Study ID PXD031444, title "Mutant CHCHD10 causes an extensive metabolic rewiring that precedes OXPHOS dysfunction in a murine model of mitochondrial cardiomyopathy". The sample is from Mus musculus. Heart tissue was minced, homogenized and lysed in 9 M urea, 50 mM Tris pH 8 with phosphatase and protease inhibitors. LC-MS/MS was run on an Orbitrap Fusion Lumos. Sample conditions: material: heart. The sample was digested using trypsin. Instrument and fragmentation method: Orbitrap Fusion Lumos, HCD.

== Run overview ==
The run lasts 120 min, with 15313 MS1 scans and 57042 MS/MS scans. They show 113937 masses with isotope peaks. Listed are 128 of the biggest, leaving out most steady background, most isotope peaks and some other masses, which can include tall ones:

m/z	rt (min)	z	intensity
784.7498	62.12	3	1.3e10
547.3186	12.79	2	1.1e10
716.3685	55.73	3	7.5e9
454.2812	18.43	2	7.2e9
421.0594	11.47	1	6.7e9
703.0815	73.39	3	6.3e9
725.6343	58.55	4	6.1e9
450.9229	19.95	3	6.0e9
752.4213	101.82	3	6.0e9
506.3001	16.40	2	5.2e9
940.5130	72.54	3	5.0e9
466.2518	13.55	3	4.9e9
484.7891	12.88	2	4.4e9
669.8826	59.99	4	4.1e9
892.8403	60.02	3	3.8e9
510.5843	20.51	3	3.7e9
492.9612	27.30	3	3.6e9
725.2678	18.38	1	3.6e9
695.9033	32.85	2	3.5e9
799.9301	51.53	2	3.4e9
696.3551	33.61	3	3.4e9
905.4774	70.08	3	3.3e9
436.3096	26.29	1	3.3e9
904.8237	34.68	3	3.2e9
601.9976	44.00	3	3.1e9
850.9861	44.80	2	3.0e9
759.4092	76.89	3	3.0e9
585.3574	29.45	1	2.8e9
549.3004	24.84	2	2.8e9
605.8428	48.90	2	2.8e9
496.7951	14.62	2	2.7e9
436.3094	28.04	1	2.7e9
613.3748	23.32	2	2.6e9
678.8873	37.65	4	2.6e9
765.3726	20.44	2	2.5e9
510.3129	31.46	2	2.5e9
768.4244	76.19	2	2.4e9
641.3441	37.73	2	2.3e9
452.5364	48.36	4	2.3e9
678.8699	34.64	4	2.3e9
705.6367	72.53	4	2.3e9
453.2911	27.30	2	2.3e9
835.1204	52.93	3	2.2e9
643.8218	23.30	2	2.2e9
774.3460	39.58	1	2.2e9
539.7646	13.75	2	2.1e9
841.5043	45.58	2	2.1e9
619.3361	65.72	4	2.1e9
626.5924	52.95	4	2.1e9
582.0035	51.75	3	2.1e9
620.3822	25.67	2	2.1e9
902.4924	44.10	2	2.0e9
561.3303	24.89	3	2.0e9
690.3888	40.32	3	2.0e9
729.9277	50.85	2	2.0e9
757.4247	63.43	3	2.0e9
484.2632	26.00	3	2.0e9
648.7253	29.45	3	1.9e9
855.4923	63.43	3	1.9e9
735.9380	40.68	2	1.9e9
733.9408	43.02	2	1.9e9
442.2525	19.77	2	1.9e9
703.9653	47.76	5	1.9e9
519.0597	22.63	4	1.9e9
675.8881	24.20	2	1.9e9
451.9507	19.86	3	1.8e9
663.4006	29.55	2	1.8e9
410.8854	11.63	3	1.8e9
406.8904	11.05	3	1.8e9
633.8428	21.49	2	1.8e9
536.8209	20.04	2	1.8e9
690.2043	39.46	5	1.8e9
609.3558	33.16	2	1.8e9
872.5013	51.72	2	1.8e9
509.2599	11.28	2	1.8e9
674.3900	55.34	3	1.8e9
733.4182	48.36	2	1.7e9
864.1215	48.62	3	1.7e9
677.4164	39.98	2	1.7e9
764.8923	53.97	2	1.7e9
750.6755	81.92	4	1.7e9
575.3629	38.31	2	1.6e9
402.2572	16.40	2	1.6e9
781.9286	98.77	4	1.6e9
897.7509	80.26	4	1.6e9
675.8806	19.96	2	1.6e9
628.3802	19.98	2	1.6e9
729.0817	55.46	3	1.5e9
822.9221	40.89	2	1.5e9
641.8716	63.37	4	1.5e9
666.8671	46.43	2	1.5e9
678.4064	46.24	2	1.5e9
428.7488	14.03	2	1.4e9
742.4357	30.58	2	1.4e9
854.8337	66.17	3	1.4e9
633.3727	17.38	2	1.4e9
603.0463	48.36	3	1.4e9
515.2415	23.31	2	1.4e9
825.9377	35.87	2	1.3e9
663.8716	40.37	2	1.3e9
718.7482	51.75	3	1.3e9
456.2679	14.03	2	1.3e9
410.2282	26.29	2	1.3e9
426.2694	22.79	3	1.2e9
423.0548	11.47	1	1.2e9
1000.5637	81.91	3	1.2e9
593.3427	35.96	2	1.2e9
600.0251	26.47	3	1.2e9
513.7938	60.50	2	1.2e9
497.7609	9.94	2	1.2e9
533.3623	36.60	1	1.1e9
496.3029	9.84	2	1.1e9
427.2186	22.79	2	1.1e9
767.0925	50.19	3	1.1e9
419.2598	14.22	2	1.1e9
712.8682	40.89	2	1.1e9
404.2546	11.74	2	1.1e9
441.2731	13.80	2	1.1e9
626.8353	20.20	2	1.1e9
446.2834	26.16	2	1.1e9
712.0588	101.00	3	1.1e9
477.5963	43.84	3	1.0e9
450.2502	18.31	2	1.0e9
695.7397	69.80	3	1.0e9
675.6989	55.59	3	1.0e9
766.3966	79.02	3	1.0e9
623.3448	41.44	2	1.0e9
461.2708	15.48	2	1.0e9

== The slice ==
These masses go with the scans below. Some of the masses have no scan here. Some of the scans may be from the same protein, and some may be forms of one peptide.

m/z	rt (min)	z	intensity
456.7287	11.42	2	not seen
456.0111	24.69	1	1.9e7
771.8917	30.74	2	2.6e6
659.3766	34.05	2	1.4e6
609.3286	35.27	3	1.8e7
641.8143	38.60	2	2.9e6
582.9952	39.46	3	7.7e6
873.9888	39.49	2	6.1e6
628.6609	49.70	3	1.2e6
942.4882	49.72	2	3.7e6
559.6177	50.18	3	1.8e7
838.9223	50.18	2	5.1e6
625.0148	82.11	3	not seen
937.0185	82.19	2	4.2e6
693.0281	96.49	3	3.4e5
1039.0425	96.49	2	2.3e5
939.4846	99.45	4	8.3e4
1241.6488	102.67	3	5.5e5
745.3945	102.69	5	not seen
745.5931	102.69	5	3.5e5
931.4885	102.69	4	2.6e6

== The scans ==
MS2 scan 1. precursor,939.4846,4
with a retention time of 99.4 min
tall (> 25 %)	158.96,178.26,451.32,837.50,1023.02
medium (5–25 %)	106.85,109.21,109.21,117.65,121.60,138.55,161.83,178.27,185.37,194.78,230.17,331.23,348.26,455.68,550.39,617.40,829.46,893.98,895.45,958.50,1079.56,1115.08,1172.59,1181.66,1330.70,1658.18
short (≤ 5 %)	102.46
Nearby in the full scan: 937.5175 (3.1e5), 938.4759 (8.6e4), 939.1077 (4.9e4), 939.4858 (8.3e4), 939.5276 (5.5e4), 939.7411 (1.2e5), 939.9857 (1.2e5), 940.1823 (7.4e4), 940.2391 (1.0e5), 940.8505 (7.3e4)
Fragment matches:
| m/z | ion |
|---|---|
| 451.32 | y1 |
| 550.39 | y2 |
| 617.40 | b3 |
| 829.46 | b11++ |
| 837.50 | y5 |
| 893.98 | b12++ |
| 958.50 | b13++ |
| 1023.02 | b14++ |
| 1079.56 | b15++ |
| 1115.08 | b16++ |
| 1172.59 | b17++ |
First choice: [+304.2071]-LAQPVW[+31.9898]RPPEFEEELADC[+57.0215]TAELGETVK[+304.2071] - 35%

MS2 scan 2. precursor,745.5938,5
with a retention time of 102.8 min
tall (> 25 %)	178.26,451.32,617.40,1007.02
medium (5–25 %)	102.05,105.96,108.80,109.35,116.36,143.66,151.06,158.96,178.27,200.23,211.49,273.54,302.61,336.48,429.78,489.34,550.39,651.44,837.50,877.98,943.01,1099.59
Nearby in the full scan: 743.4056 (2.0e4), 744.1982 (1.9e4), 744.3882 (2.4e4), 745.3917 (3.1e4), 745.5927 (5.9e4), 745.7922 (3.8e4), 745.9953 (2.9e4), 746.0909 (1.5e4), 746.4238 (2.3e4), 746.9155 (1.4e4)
Fragment matches:
| m/z | ion |
|---|---|
| 102.05 | imm(E) |
| 451.32 | y1 |
| 489.34 | b2 |
| 550.39 | y2 |
| 617.40 | b3 |
| 651.44 | y3 |
| 837.50 | y5 |
| 877.98 | b12++ |
| 1007.02 | b14++ |
First choice: [+304.2071]-LAQPVWRPPEFEEELADC[+57.0215]TAELGETVK[+304.2071] with an M+1 precursor - 90%

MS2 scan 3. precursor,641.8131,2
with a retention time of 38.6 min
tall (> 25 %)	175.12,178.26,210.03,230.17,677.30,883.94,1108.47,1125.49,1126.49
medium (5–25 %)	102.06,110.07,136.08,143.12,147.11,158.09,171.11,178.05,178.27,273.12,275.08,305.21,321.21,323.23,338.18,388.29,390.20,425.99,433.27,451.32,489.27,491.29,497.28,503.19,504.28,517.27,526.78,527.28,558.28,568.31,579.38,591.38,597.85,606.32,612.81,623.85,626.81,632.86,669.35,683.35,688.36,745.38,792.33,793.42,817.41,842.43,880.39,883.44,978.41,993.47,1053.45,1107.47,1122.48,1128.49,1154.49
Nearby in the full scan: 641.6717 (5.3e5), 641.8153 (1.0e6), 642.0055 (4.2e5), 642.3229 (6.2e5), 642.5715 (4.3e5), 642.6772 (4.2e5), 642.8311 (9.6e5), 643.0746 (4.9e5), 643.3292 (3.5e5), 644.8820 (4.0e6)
Fragment matches:
| m/z | ion |
|---|---|
| 158.09 | y1-NH3 |
| 175.12 | y1 |
| 273.12 | y2-NH3 |
| 305.21 | cleaved tag |
| 491.29 | b1 |
| 517.27 | y4 |
| 606.32 | b2 |
| 677.30 | y5 |
| 792.33 | y6 |
| 880.39 | b4 |
| 993.47 | b5 |
First choice: [+304.2071]-WDC[+57.0215]NLDR - 99%

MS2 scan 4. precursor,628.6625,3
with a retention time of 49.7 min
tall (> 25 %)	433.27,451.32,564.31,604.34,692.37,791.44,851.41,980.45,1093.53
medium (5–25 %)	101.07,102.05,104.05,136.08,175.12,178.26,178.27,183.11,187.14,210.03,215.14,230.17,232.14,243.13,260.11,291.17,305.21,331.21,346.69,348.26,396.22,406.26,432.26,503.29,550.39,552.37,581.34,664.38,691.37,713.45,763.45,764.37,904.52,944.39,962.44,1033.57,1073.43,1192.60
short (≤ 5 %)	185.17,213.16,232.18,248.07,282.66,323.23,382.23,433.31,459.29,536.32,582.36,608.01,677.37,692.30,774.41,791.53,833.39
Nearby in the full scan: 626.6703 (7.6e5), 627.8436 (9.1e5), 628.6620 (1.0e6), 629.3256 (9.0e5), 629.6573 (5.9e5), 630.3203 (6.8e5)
Fragment matches:
| m/z | ion |
|---|---|
| 101.07 | imm(Q) |
| 102.05 | imm(E) |
| 104.05 | imm(M) |
| 175.12 | y1 |
| 185.17 | int. VL-CO |
| 213.16 | int. VL |
| 215.14 | int. LE-CO |
| 232.14 | y2 |
| 243.13 | int. LE |
| 248.07 | int. SC[+57.0215] |
| 260.11 | int. MQ |
| 305.21 | cleaved tag |
| 331.21 | y3 |
| 432.26 | y4 |
| 433.27 | b1 |
| 503.29 | y5 |
| 536.32 | a2 |
| 564.31 | b2 |
| 604.34 | y6 |
| 664.38 | a3 |
| 692.37 | b3 |
| 763.45 | a4 |
| 764.37 | y7 |
| 774.41 | b4-NH3 |
| 791.44 | b4 |
| 833.39 | y8-H2O |
| 851.41 | y8 |
| 904.52 | b5 |
| 962.44 | y9-H2O |
| 980.45 | y9 |
| 1033.57 | b6 |
| 1093.53 | y10 |
| 1192.60 | y11 |
First choice: [+304.2071]-QMQVLESC[+57.0215]TATVGR - 99%

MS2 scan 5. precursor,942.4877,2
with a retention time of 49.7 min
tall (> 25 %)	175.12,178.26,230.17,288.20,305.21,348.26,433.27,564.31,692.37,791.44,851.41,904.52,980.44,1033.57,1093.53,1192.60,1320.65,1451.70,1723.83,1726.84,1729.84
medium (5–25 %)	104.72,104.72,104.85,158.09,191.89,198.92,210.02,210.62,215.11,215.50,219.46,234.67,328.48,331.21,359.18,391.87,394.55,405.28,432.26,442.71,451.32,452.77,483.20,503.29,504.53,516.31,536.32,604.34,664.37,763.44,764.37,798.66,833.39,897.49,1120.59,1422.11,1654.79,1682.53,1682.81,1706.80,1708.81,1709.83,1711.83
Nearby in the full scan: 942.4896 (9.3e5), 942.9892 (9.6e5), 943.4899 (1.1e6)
Same neutral mass as scan 4, in a different charge state and at about the same time. Shared peaks include that scan's y4, y5, y6, y7, y8, y9, y10 and y11.
Fragment matches:
| m/z | ion |
|---|---|
| 158.09 | y1-NH3 |
| 175.12 | y1 |
| 215.11 | y2-NH3 |
| 305.21 | cleaved tag |
| 331.21 | y3 |
| 359.18 | int. MQV |
| 405.28 | a1 |
| 432.26 | y4 |
| 433.27 | b1 |
| 503.29 | y5 |
| 536.32 | a2 |
| 564.31 | b2 |
| 604.34 | y6 |
| 664.37 | a3 |
| 692.37 | b3 |
| 763.44 | a4 |
| 764.37 | y7 |
| 791.44 | b4 |
| 833.39 | y8-H2O |
| 851.41 | y8 |
| 904.52 | b5 |
| 980.44 | y9 |
| 1033.57 | b6 |
| 1093.53 | y10 |
| 1120.59 | b7 |
| 1192.60 | y11 |
| 1320.65 | y12 |
| 1451.70 | y13 |
First choice: [+304.2071]-QMQVLESC[+57.0215]TATVGR - 99%

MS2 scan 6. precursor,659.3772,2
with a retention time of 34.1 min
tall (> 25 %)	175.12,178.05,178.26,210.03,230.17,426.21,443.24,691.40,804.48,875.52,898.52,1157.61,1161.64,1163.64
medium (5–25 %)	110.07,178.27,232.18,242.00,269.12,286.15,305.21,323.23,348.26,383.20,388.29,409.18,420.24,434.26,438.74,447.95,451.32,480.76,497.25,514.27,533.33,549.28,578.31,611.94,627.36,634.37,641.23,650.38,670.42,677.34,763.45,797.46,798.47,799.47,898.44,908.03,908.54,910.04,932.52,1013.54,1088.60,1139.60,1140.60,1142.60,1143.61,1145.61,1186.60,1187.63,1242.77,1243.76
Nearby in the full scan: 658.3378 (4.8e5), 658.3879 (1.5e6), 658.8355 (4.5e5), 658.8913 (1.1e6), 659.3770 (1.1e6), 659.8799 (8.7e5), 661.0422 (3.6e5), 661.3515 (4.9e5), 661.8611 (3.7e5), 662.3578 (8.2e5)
Fragment matches:
| m/z | ion |
|---|---|
| 175.12 | y1 |
| 269.12 | int. PGN |
| 305.21 | cleaved tag |
| 420.24 | b1 |
| 426.21 | y4-NH3 |
| 443.24 | y4 |
| 497.25 | y5-NH3 |
| 514.27 | y5 |
| 578.31 | b3 |
| 627.36 | y6 |
| 650.38 | parent-H2O++ |
| 691.40 | b4 |
| 804.48 | b5 |
| 875.52 | b6 |
| 898.52 | y9 |
First choice: [+304.2071]-DGTLLAPGNR - 99%

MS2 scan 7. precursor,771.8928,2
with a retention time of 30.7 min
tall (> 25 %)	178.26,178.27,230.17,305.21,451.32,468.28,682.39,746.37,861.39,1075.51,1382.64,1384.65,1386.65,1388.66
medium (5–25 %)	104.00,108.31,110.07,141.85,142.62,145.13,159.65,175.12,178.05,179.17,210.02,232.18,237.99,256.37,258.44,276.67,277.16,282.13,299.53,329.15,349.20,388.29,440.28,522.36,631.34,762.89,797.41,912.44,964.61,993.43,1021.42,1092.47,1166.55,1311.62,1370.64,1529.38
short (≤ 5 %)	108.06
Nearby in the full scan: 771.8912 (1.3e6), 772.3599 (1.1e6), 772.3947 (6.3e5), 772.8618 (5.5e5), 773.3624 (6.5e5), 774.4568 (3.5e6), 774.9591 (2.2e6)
Fragment matches:
| m/z | ion |
|---|---|
| 305.21 | cleaved tag |
| 440.28 | a1 |
| 451.32 | y1 |
| 468.28 | b1 |
| 522.36 | y2 |
| 631.34 | b2 |
| 682.39 | y3 |
| 746.37 | b3 |
| 762.89 | parent-H2O++ |
| 797.41 | y4 |
| 861.39 | b4 |
| 912.44 | y5 |
| 993.43 | a5 |
| 1021.42 | b5 |
| 1075.51 | y6 |
| 1092.47 | b6 |
First choice: [+304.2071]-YYDDC[+57.0215]AK[+304.2071] - 99%

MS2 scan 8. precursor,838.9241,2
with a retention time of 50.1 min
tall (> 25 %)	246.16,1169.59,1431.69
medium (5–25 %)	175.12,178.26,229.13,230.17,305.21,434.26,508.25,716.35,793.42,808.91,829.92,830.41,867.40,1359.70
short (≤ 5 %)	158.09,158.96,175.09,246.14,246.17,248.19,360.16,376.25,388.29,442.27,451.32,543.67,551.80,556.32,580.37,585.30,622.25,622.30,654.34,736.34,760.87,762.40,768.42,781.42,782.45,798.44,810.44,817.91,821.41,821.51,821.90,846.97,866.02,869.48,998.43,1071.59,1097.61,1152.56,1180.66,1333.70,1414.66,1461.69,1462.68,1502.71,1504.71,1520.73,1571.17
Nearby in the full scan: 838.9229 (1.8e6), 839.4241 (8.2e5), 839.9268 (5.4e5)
Fragment matches:
| m/z | ion |
|---|---|
| 158.09 | y1-NH3 |
| 175.12 | y1 |
| 229.13 | y2-NH3 |
| 246.16 | y2 |
| 305.21 | cleaved tag |
| 360.16 | int. PFD |
| 434.26 | b1 |
| 508.25 | y4 |
| 585.30 | b7++ |
| 622.25 | int. PFDFD |
| 622.30 | y10++ |
| 654.34 | b3 |
| 716.35 | b9++ |
| 782.45 | a4 |
| 793.42 | b4-NH3 |
| 810.44 | b4 |
| 829.92 | parent-H2O++ |
| 830.41 | parent-NH3++ |
| 867.40 | y7 |
| 1152.56 | b7-NH3 |
| 1169.59 | b7 |
| 1414.66 | b9-NH3 |
| 1431.69 | b9 |
First choice: [+304.2071]-EGYRPFDFDAR - 99%

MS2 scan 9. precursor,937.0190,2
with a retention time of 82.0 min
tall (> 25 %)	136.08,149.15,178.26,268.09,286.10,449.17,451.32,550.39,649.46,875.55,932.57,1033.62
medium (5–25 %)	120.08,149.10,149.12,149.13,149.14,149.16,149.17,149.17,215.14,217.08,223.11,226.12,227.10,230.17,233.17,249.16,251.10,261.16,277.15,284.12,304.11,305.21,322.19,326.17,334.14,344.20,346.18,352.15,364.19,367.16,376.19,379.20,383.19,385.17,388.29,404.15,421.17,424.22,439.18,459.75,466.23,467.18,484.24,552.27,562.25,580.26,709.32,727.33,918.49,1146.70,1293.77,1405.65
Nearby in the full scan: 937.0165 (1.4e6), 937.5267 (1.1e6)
Fragment matches:
| m/z | ion |
|---|---|
| 120.08 | imm(F) |
| 136.08 | imm(Y) |
| 215.14 | int. IT |
| 217.08 | b2 |
| 223.11 | int. SY-CO |
| 227.10 | int. PE |
| 233.17 | int. LF-CO |
| 249.16 | int. YL-CO |
| 251.10 | int. SY |
| 261.16 | int. LF |
| 277.15 | int. YL |
| 284.12 | int. GPE |
| 286.10 | b3-H2O |
| 304.11 | b3 |
| 305.21 | cleaved tag |
| 326.17 | int. PEV |
| 334.14 | int. TSY-H2O |
| 346.18 | int. SYL-H2O |
| 352.15 | int. TSY |
| 364.19 | int. SYL |
| 383.19 | int. GPEV |
| 385.17 | int. TGPE |
| 424.22 | int. YLF |
| 439.18 | a4 |
| 449.17 | b4-H2O |
| 451.32 | y1 |
| 467.18 | b4 |
| 550.39 | y2 |
| 552.27 | a5 |
| 562.25 | b5-H2O |
| 580.26 | b5 |
| 649.46 | y3 |
| 709.32 | b6-H2O |
| 727.33 | b6 |
| 875.55 | y5 |
| 932.57 | y6 |
| 1033.62 | y7 |
| 1146.70 | y8 |
| 1293.77 | y9 |
First choice: DTSYLFITGPEVVK[+304.2071] - 99%

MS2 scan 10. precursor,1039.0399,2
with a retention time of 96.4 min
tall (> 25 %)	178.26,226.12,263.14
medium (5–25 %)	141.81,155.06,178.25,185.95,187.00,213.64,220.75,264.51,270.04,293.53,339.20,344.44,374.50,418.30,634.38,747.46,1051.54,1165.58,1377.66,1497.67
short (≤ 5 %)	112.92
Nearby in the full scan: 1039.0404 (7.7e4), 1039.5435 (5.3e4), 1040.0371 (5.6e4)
Fragment matches:
| m/z | ion |
|---|---|
| 263.14 | y2 |
| 339.20 | int. PQI |
| 418.30 | b1 |
| 634.38 | b3 |
| 747.46 | b4 |
| 1051.54 | b7 |
| 1165.58 | b8 |
| 1377.66 | b10 |
First choice: [+304.2071]-ISELSGC[+57.0215]NPDPQIVPF - 90%

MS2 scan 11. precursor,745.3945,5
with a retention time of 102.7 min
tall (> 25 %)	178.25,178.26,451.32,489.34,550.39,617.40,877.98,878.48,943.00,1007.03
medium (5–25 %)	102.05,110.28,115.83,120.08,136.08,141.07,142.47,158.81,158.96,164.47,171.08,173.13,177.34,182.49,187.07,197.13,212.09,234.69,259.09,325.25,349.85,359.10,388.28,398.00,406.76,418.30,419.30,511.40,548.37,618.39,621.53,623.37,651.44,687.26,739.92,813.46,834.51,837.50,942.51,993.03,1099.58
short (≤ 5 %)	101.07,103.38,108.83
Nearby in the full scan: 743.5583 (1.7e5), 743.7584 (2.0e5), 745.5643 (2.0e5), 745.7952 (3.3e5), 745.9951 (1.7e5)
Fragment matches:
| m/z | ion |
|---|---|
| 101.07 | imm(Q) |
| 102.05 | imm(E) |
| 120.08 | imm(F) |
| 187.07 | int. AD |
| 197.13 | int. PV |
| 259.09 | int. EE |
| 418.30 | b1 |
| 451.32 | y1 |
| 489.34 | b2 |
| 550.39 | y2 |
| 617.40 | b3 |
| 651.44 | y3 |
| 739.92 | b10++ |
| 813.46 | b11++ |
| 837.50 | y5 |
| 877.98 | b12++ |
| 878.48 | b12++ 13C |
| 942.51 | b13++ |
| 943.00 | b13++ 13C |
| 1007.03 | b14++ |
First choice: [+304.2071]-LAQPVWRPPEFEEELADC[+57.0215]TAELGETVK[+304.2071] - 90%

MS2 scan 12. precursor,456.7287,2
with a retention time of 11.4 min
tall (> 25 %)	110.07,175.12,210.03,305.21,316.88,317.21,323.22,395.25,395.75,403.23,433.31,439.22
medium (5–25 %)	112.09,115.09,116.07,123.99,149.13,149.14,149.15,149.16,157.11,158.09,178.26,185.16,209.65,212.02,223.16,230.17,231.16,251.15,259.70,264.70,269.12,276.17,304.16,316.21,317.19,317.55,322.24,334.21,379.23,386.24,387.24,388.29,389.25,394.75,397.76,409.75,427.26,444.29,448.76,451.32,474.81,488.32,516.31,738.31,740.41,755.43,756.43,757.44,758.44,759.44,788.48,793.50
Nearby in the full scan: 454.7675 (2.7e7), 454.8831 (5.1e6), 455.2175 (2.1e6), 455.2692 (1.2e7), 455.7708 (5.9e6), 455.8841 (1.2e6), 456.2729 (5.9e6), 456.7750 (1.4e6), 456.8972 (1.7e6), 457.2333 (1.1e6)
Fragment matches: no assignments
First choice: unassigned

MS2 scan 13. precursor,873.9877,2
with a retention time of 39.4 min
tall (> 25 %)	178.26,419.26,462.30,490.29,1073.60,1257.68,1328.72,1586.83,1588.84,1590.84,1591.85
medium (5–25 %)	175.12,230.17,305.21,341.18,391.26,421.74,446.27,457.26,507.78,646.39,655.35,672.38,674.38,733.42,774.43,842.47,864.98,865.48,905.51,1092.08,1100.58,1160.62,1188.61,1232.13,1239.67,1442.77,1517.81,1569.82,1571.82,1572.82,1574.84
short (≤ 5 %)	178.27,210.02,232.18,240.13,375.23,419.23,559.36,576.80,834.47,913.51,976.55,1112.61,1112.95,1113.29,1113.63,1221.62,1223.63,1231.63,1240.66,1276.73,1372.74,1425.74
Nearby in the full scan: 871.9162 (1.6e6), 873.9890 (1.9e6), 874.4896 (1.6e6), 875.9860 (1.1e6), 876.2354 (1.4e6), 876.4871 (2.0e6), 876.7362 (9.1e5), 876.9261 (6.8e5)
Fragment matches:
| m/z | ion |
|---|---|
| 175.12 | y1 |
| 240.13 | int. PAA |
| 305.21 | cleaved tag |
| 341.18 | int. PAAT |
| 375.23 | y3 |
| 391.26 | a1 |
| 419.26 | b1 |
| 446.27 | y4 |
| 462.30 | a2 |
| 490.29 | b2 |
| 559.36 | y5 |
| 646.39 | y6 |
| 674.38 | b4 |
| 733.42 | y7 |
| 834.47 | y8 |
| 842.47 | b6 |
| 864.98 | parent-H2O++ |
| 865.48 | parent-NH3++ |
| 905.51 | y9 |
| 913.51 | b7 |
| 976.55 | y10 |
| 1073.60 | y11 |
| 1160.62 | y12 |
| 1188.61 | b10 |
| 1239.67 | y13-H2O |
| 1240.66 | y13-NH3 |
| 1257.68 | y13 |
| 1328.72 | y14 |
| 1372.74 | b12 |
First choice: [+304.2071]-NAPSPAATSSLAISR - 99%

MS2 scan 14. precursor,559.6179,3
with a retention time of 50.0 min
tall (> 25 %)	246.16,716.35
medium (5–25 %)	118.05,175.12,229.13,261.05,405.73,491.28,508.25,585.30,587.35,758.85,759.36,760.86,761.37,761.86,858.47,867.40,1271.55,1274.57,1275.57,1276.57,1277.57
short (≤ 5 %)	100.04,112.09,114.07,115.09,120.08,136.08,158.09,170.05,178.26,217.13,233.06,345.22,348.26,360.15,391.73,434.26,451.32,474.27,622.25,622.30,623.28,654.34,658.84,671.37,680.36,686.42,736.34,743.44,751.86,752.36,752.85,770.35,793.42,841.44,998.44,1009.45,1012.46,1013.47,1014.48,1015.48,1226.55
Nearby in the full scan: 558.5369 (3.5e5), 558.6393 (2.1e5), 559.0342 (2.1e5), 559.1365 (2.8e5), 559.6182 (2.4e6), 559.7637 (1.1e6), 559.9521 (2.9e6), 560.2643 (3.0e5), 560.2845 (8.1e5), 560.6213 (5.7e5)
The same neutral mass as scan 8, in a different charge state and at about the same time. Recurring here: that scan's b3, b7++, b9++, y1, y2, y4, y7 and y10++.
Fragment matches:
| m/z | ion |
|---|---|
| 112.09 | imm(R-NH3) |
| 120.08 | imm(F) |
| 136.08 | imm(Y) |
| 158.09 | y1-NH3 |
| 175.12 | y1 |
| 229.13 | y2-NH3 |
| 246.16 | y2 |
| 360.15 | int. PFD |
| 405.73 | b4++ |
| 434.26 | b1 |
| 491.28 | b2 |
| 508.25 | y4 |
| 585.30 | b7++ |
| 622.25 | int. PFDFD |
| 622.30 | y10++ |
| 623.28 | y5 |
| 654.34 | b3 |
| 658.84 | b8++ |
| 716.35 | b9++ |
| 751.86 | b10++ |
| 752.36 | b10++ 13C |
| 770.35 | y6 |
| 793.42 | b4-NH3 |
| 867.40 | y7 |
| 1226.55 | y10-NH3 |
First choice: [+304.2071]-EGYRPFDFDAR - 99%

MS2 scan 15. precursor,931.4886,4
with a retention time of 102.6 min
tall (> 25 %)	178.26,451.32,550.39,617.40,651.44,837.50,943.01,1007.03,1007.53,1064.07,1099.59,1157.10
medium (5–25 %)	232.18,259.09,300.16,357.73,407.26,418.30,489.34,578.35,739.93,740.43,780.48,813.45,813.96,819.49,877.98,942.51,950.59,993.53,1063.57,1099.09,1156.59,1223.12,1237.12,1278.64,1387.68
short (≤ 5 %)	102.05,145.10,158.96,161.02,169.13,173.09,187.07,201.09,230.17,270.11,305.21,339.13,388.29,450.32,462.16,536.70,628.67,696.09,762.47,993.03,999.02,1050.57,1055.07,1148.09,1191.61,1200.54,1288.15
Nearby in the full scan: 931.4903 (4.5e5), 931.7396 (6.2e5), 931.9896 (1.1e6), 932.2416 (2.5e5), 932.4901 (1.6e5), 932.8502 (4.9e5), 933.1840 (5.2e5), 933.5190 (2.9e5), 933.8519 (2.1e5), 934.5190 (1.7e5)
The same neutral mass as scan 11, in a different charge state and at about the same time. Recurring here: scan 11's b11++, b12++, b13++, b14++, y1, y2, y3 and y5.
Fragment matches:
| m/z | ion |
|---|---|
| 102.05 | imm(E) |
| 145.10 | int. TA-CO |
| 173.09 | int. TA |
| 187.07 | int. AD |
| 201.09 | int. AE |
| 259.09 | int. EE |
| 300.16 | int. LAD |
| 305.21 | cleaved tag |
| 418.30 | b1 |
| 451.32 | y1 |
| 462.16 | int. C[+57.0215]TAE |
| 489.34 | b2 |
| 550.39 | y2 |
| 578.35 | b7++ |
| 617.40 | b3 |
| 651.44 | y3 |
| 739.93 | b10++ |
| 740.43 | b10++ 13C |
| 762.47 | y4-H2O |
| 780.48 | y4 |
| 813.45 | b11++ |
| 813.96 | b11++ 13C |
| 819.49 | y5-H2O |
| 837.50 | y5 |
| 877.98 | b12++ |
| 942.51 | b13++ |
| 943.01 | b13++ 13C |
| 950.59 | y6 |
| 1007.03 | b14++ |
| 1007.53 | b14++ 13C |
| 1063.57 | b15++ |
| 1064.07 | b15++ 13C |
| 1099.09 | b16++ |
| 1099.59 | b16++ 13C |
| 1148.09 | b17-NH3++ |
| 1156.59 | b17++ |
| 1157.10 | b17++ 13C |
First choice: [+304.2071]-LAQPVWRPPEFEEELADC[+57.0215]TAELGETVK[+304.2071] - 99%

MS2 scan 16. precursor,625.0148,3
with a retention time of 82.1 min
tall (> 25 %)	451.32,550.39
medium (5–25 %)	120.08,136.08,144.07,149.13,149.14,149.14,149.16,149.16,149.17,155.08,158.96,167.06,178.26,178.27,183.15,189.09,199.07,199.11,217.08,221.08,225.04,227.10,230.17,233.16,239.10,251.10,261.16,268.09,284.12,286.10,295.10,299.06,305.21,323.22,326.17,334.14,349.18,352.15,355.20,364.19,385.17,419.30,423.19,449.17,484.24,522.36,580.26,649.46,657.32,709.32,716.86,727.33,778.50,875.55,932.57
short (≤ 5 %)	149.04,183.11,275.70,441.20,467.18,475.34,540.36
The same neutral mass as scan 9, in a different charge state and at about the same time. Shared peaks include that scan's b4, b5, b6, y1, y2, y3, y5 and y6.
Fragment matches:
| m/z | ion |
|---|---|
| 120.08 | imm(F) |
| 136.08 | imm(Y) |
| 155.08 | int. GP |
| 189.09 | a2 |
| 199.07 | b2-H2O |
| 199.11 | int. PE-CO |
| 217.08 | b2 |
| 227.10 | int. PE |
| 233.16 | int. LF-CO |
| 251.10 | int. SY |
| 261.16 | int. LF |
| 275.70 | y2++ |
| 284.12 | int. GPE |
| 286.10 | b3-H2O |
| 305.21 | cleaved tag |
| 326.17 | int. PEV |
| 334.14 | int. TSY-H2O |
| 352.15 | int. TSY |
| 364.19 | int. SYL |
| 385.17 | int. TGPE |
| 449.17 | b4-H2O |
| 451.32 | y1 |
| 467.18 | b4 |
| 550.39 | y2 |
| 580.26 | b5 |
| 649.46 | y3 |
| 709.32 | b6-H2O |
| 727.33 | b6 |
| 778.50 | y4 |
| 875.55 | y5 |
| 932.57 | y6 |
First choice: DTSYLFITGPEVVK[+304.2071] - 99%

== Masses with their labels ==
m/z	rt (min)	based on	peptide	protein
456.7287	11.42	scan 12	not assigned	-
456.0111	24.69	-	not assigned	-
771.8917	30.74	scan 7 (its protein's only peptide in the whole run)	[+304.2071]-YYDDC[+57.0215]AK[+304.2071]	Ppip5k2 (or a close relative) (rests on one peptide)
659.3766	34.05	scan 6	[+304.2071]-DGTLLAPGNR	Obscn
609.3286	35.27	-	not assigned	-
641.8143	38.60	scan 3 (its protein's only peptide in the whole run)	[+304.2071]-WDC[+57.0215]NLDR	P2rx4 (rests on one peptide)
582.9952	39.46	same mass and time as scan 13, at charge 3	[+304.2071]-NAPSPAATSSLAISR	L2hgdh
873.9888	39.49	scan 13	[+304.2071]-NAPSPAATSSLAISR	L2hgdh
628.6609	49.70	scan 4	[+304.2071]-QMQVLESC[+57.0215]TATVGR	Mrpl2
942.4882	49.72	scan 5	[+304.2071]-QMQVLESC[+57.0215]TATVGR	Mrpl2
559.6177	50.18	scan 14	[+304.2071]-EGYRPFDFDAR	L2hgdh
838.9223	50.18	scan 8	[+304.2071]-EGYRPFDFDAR	L2hgdh
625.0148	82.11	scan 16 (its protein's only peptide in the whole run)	DTSYLFITGPEVVK[+304.2071]	Pccb (rests on one peptide)
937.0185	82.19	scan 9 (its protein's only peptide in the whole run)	DTSYLFITGPEVVK[+304.2071]	Pccb (rests on one peptide)
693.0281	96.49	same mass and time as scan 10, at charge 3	[+304.2071]-ISELSGC[+57.0215]NPDPQIVPF	L2hgdh
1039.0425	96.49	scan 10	[+304.2071]-ISELSGC[+57.0215]NPDPQIVPF	L2hgdh
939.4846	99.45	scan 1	[+304.2071]-LAQPVW[+31.9898]RPPEFEEELADC[+57.0215]TAELGETVK[+304.2071] (only a guess)	Obscn, if the peptide is right
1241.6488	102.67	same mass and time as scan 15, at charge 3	[+304.2071]-LAQPVWRPPEFEEELADC[+57.0215]TAELGETVK[+304.2071]	Obscn
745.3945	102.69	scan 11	[+304.2071]-LAQPVWRPPEFEEELADC[+57.0215]TAELGETVK[+304.2071]	Obscn
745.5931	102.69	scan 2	[+304.2071]-LAQPVWRPPEFEEELADC[+57.0215]TAELGETVK[+304.2071] with an M+1 precursor	Obscn
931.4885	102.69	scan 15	[+304.2071]-LAQPVWRPPEFEEELADC[+57.0215]TAELGETVK[+304.2071]	Obscn

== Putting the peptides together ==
- Scans 2, 6, 11 and 15: 2 peptides of Obscurin (Obscn, A2AAJ9). These scans cover residues 6955-6981 and 7093-7102 of its 8886 residues. Scan 1 may belong here too.
- Scans 8, 10, 13 and 14: 3 peptides of L-2-hydroxyglutarate dehydrogenase, mitochondrial (L2hgdh, Q91YP0). These scans cover residues 267-282, 337-347 and 438-452 of its 464 residues.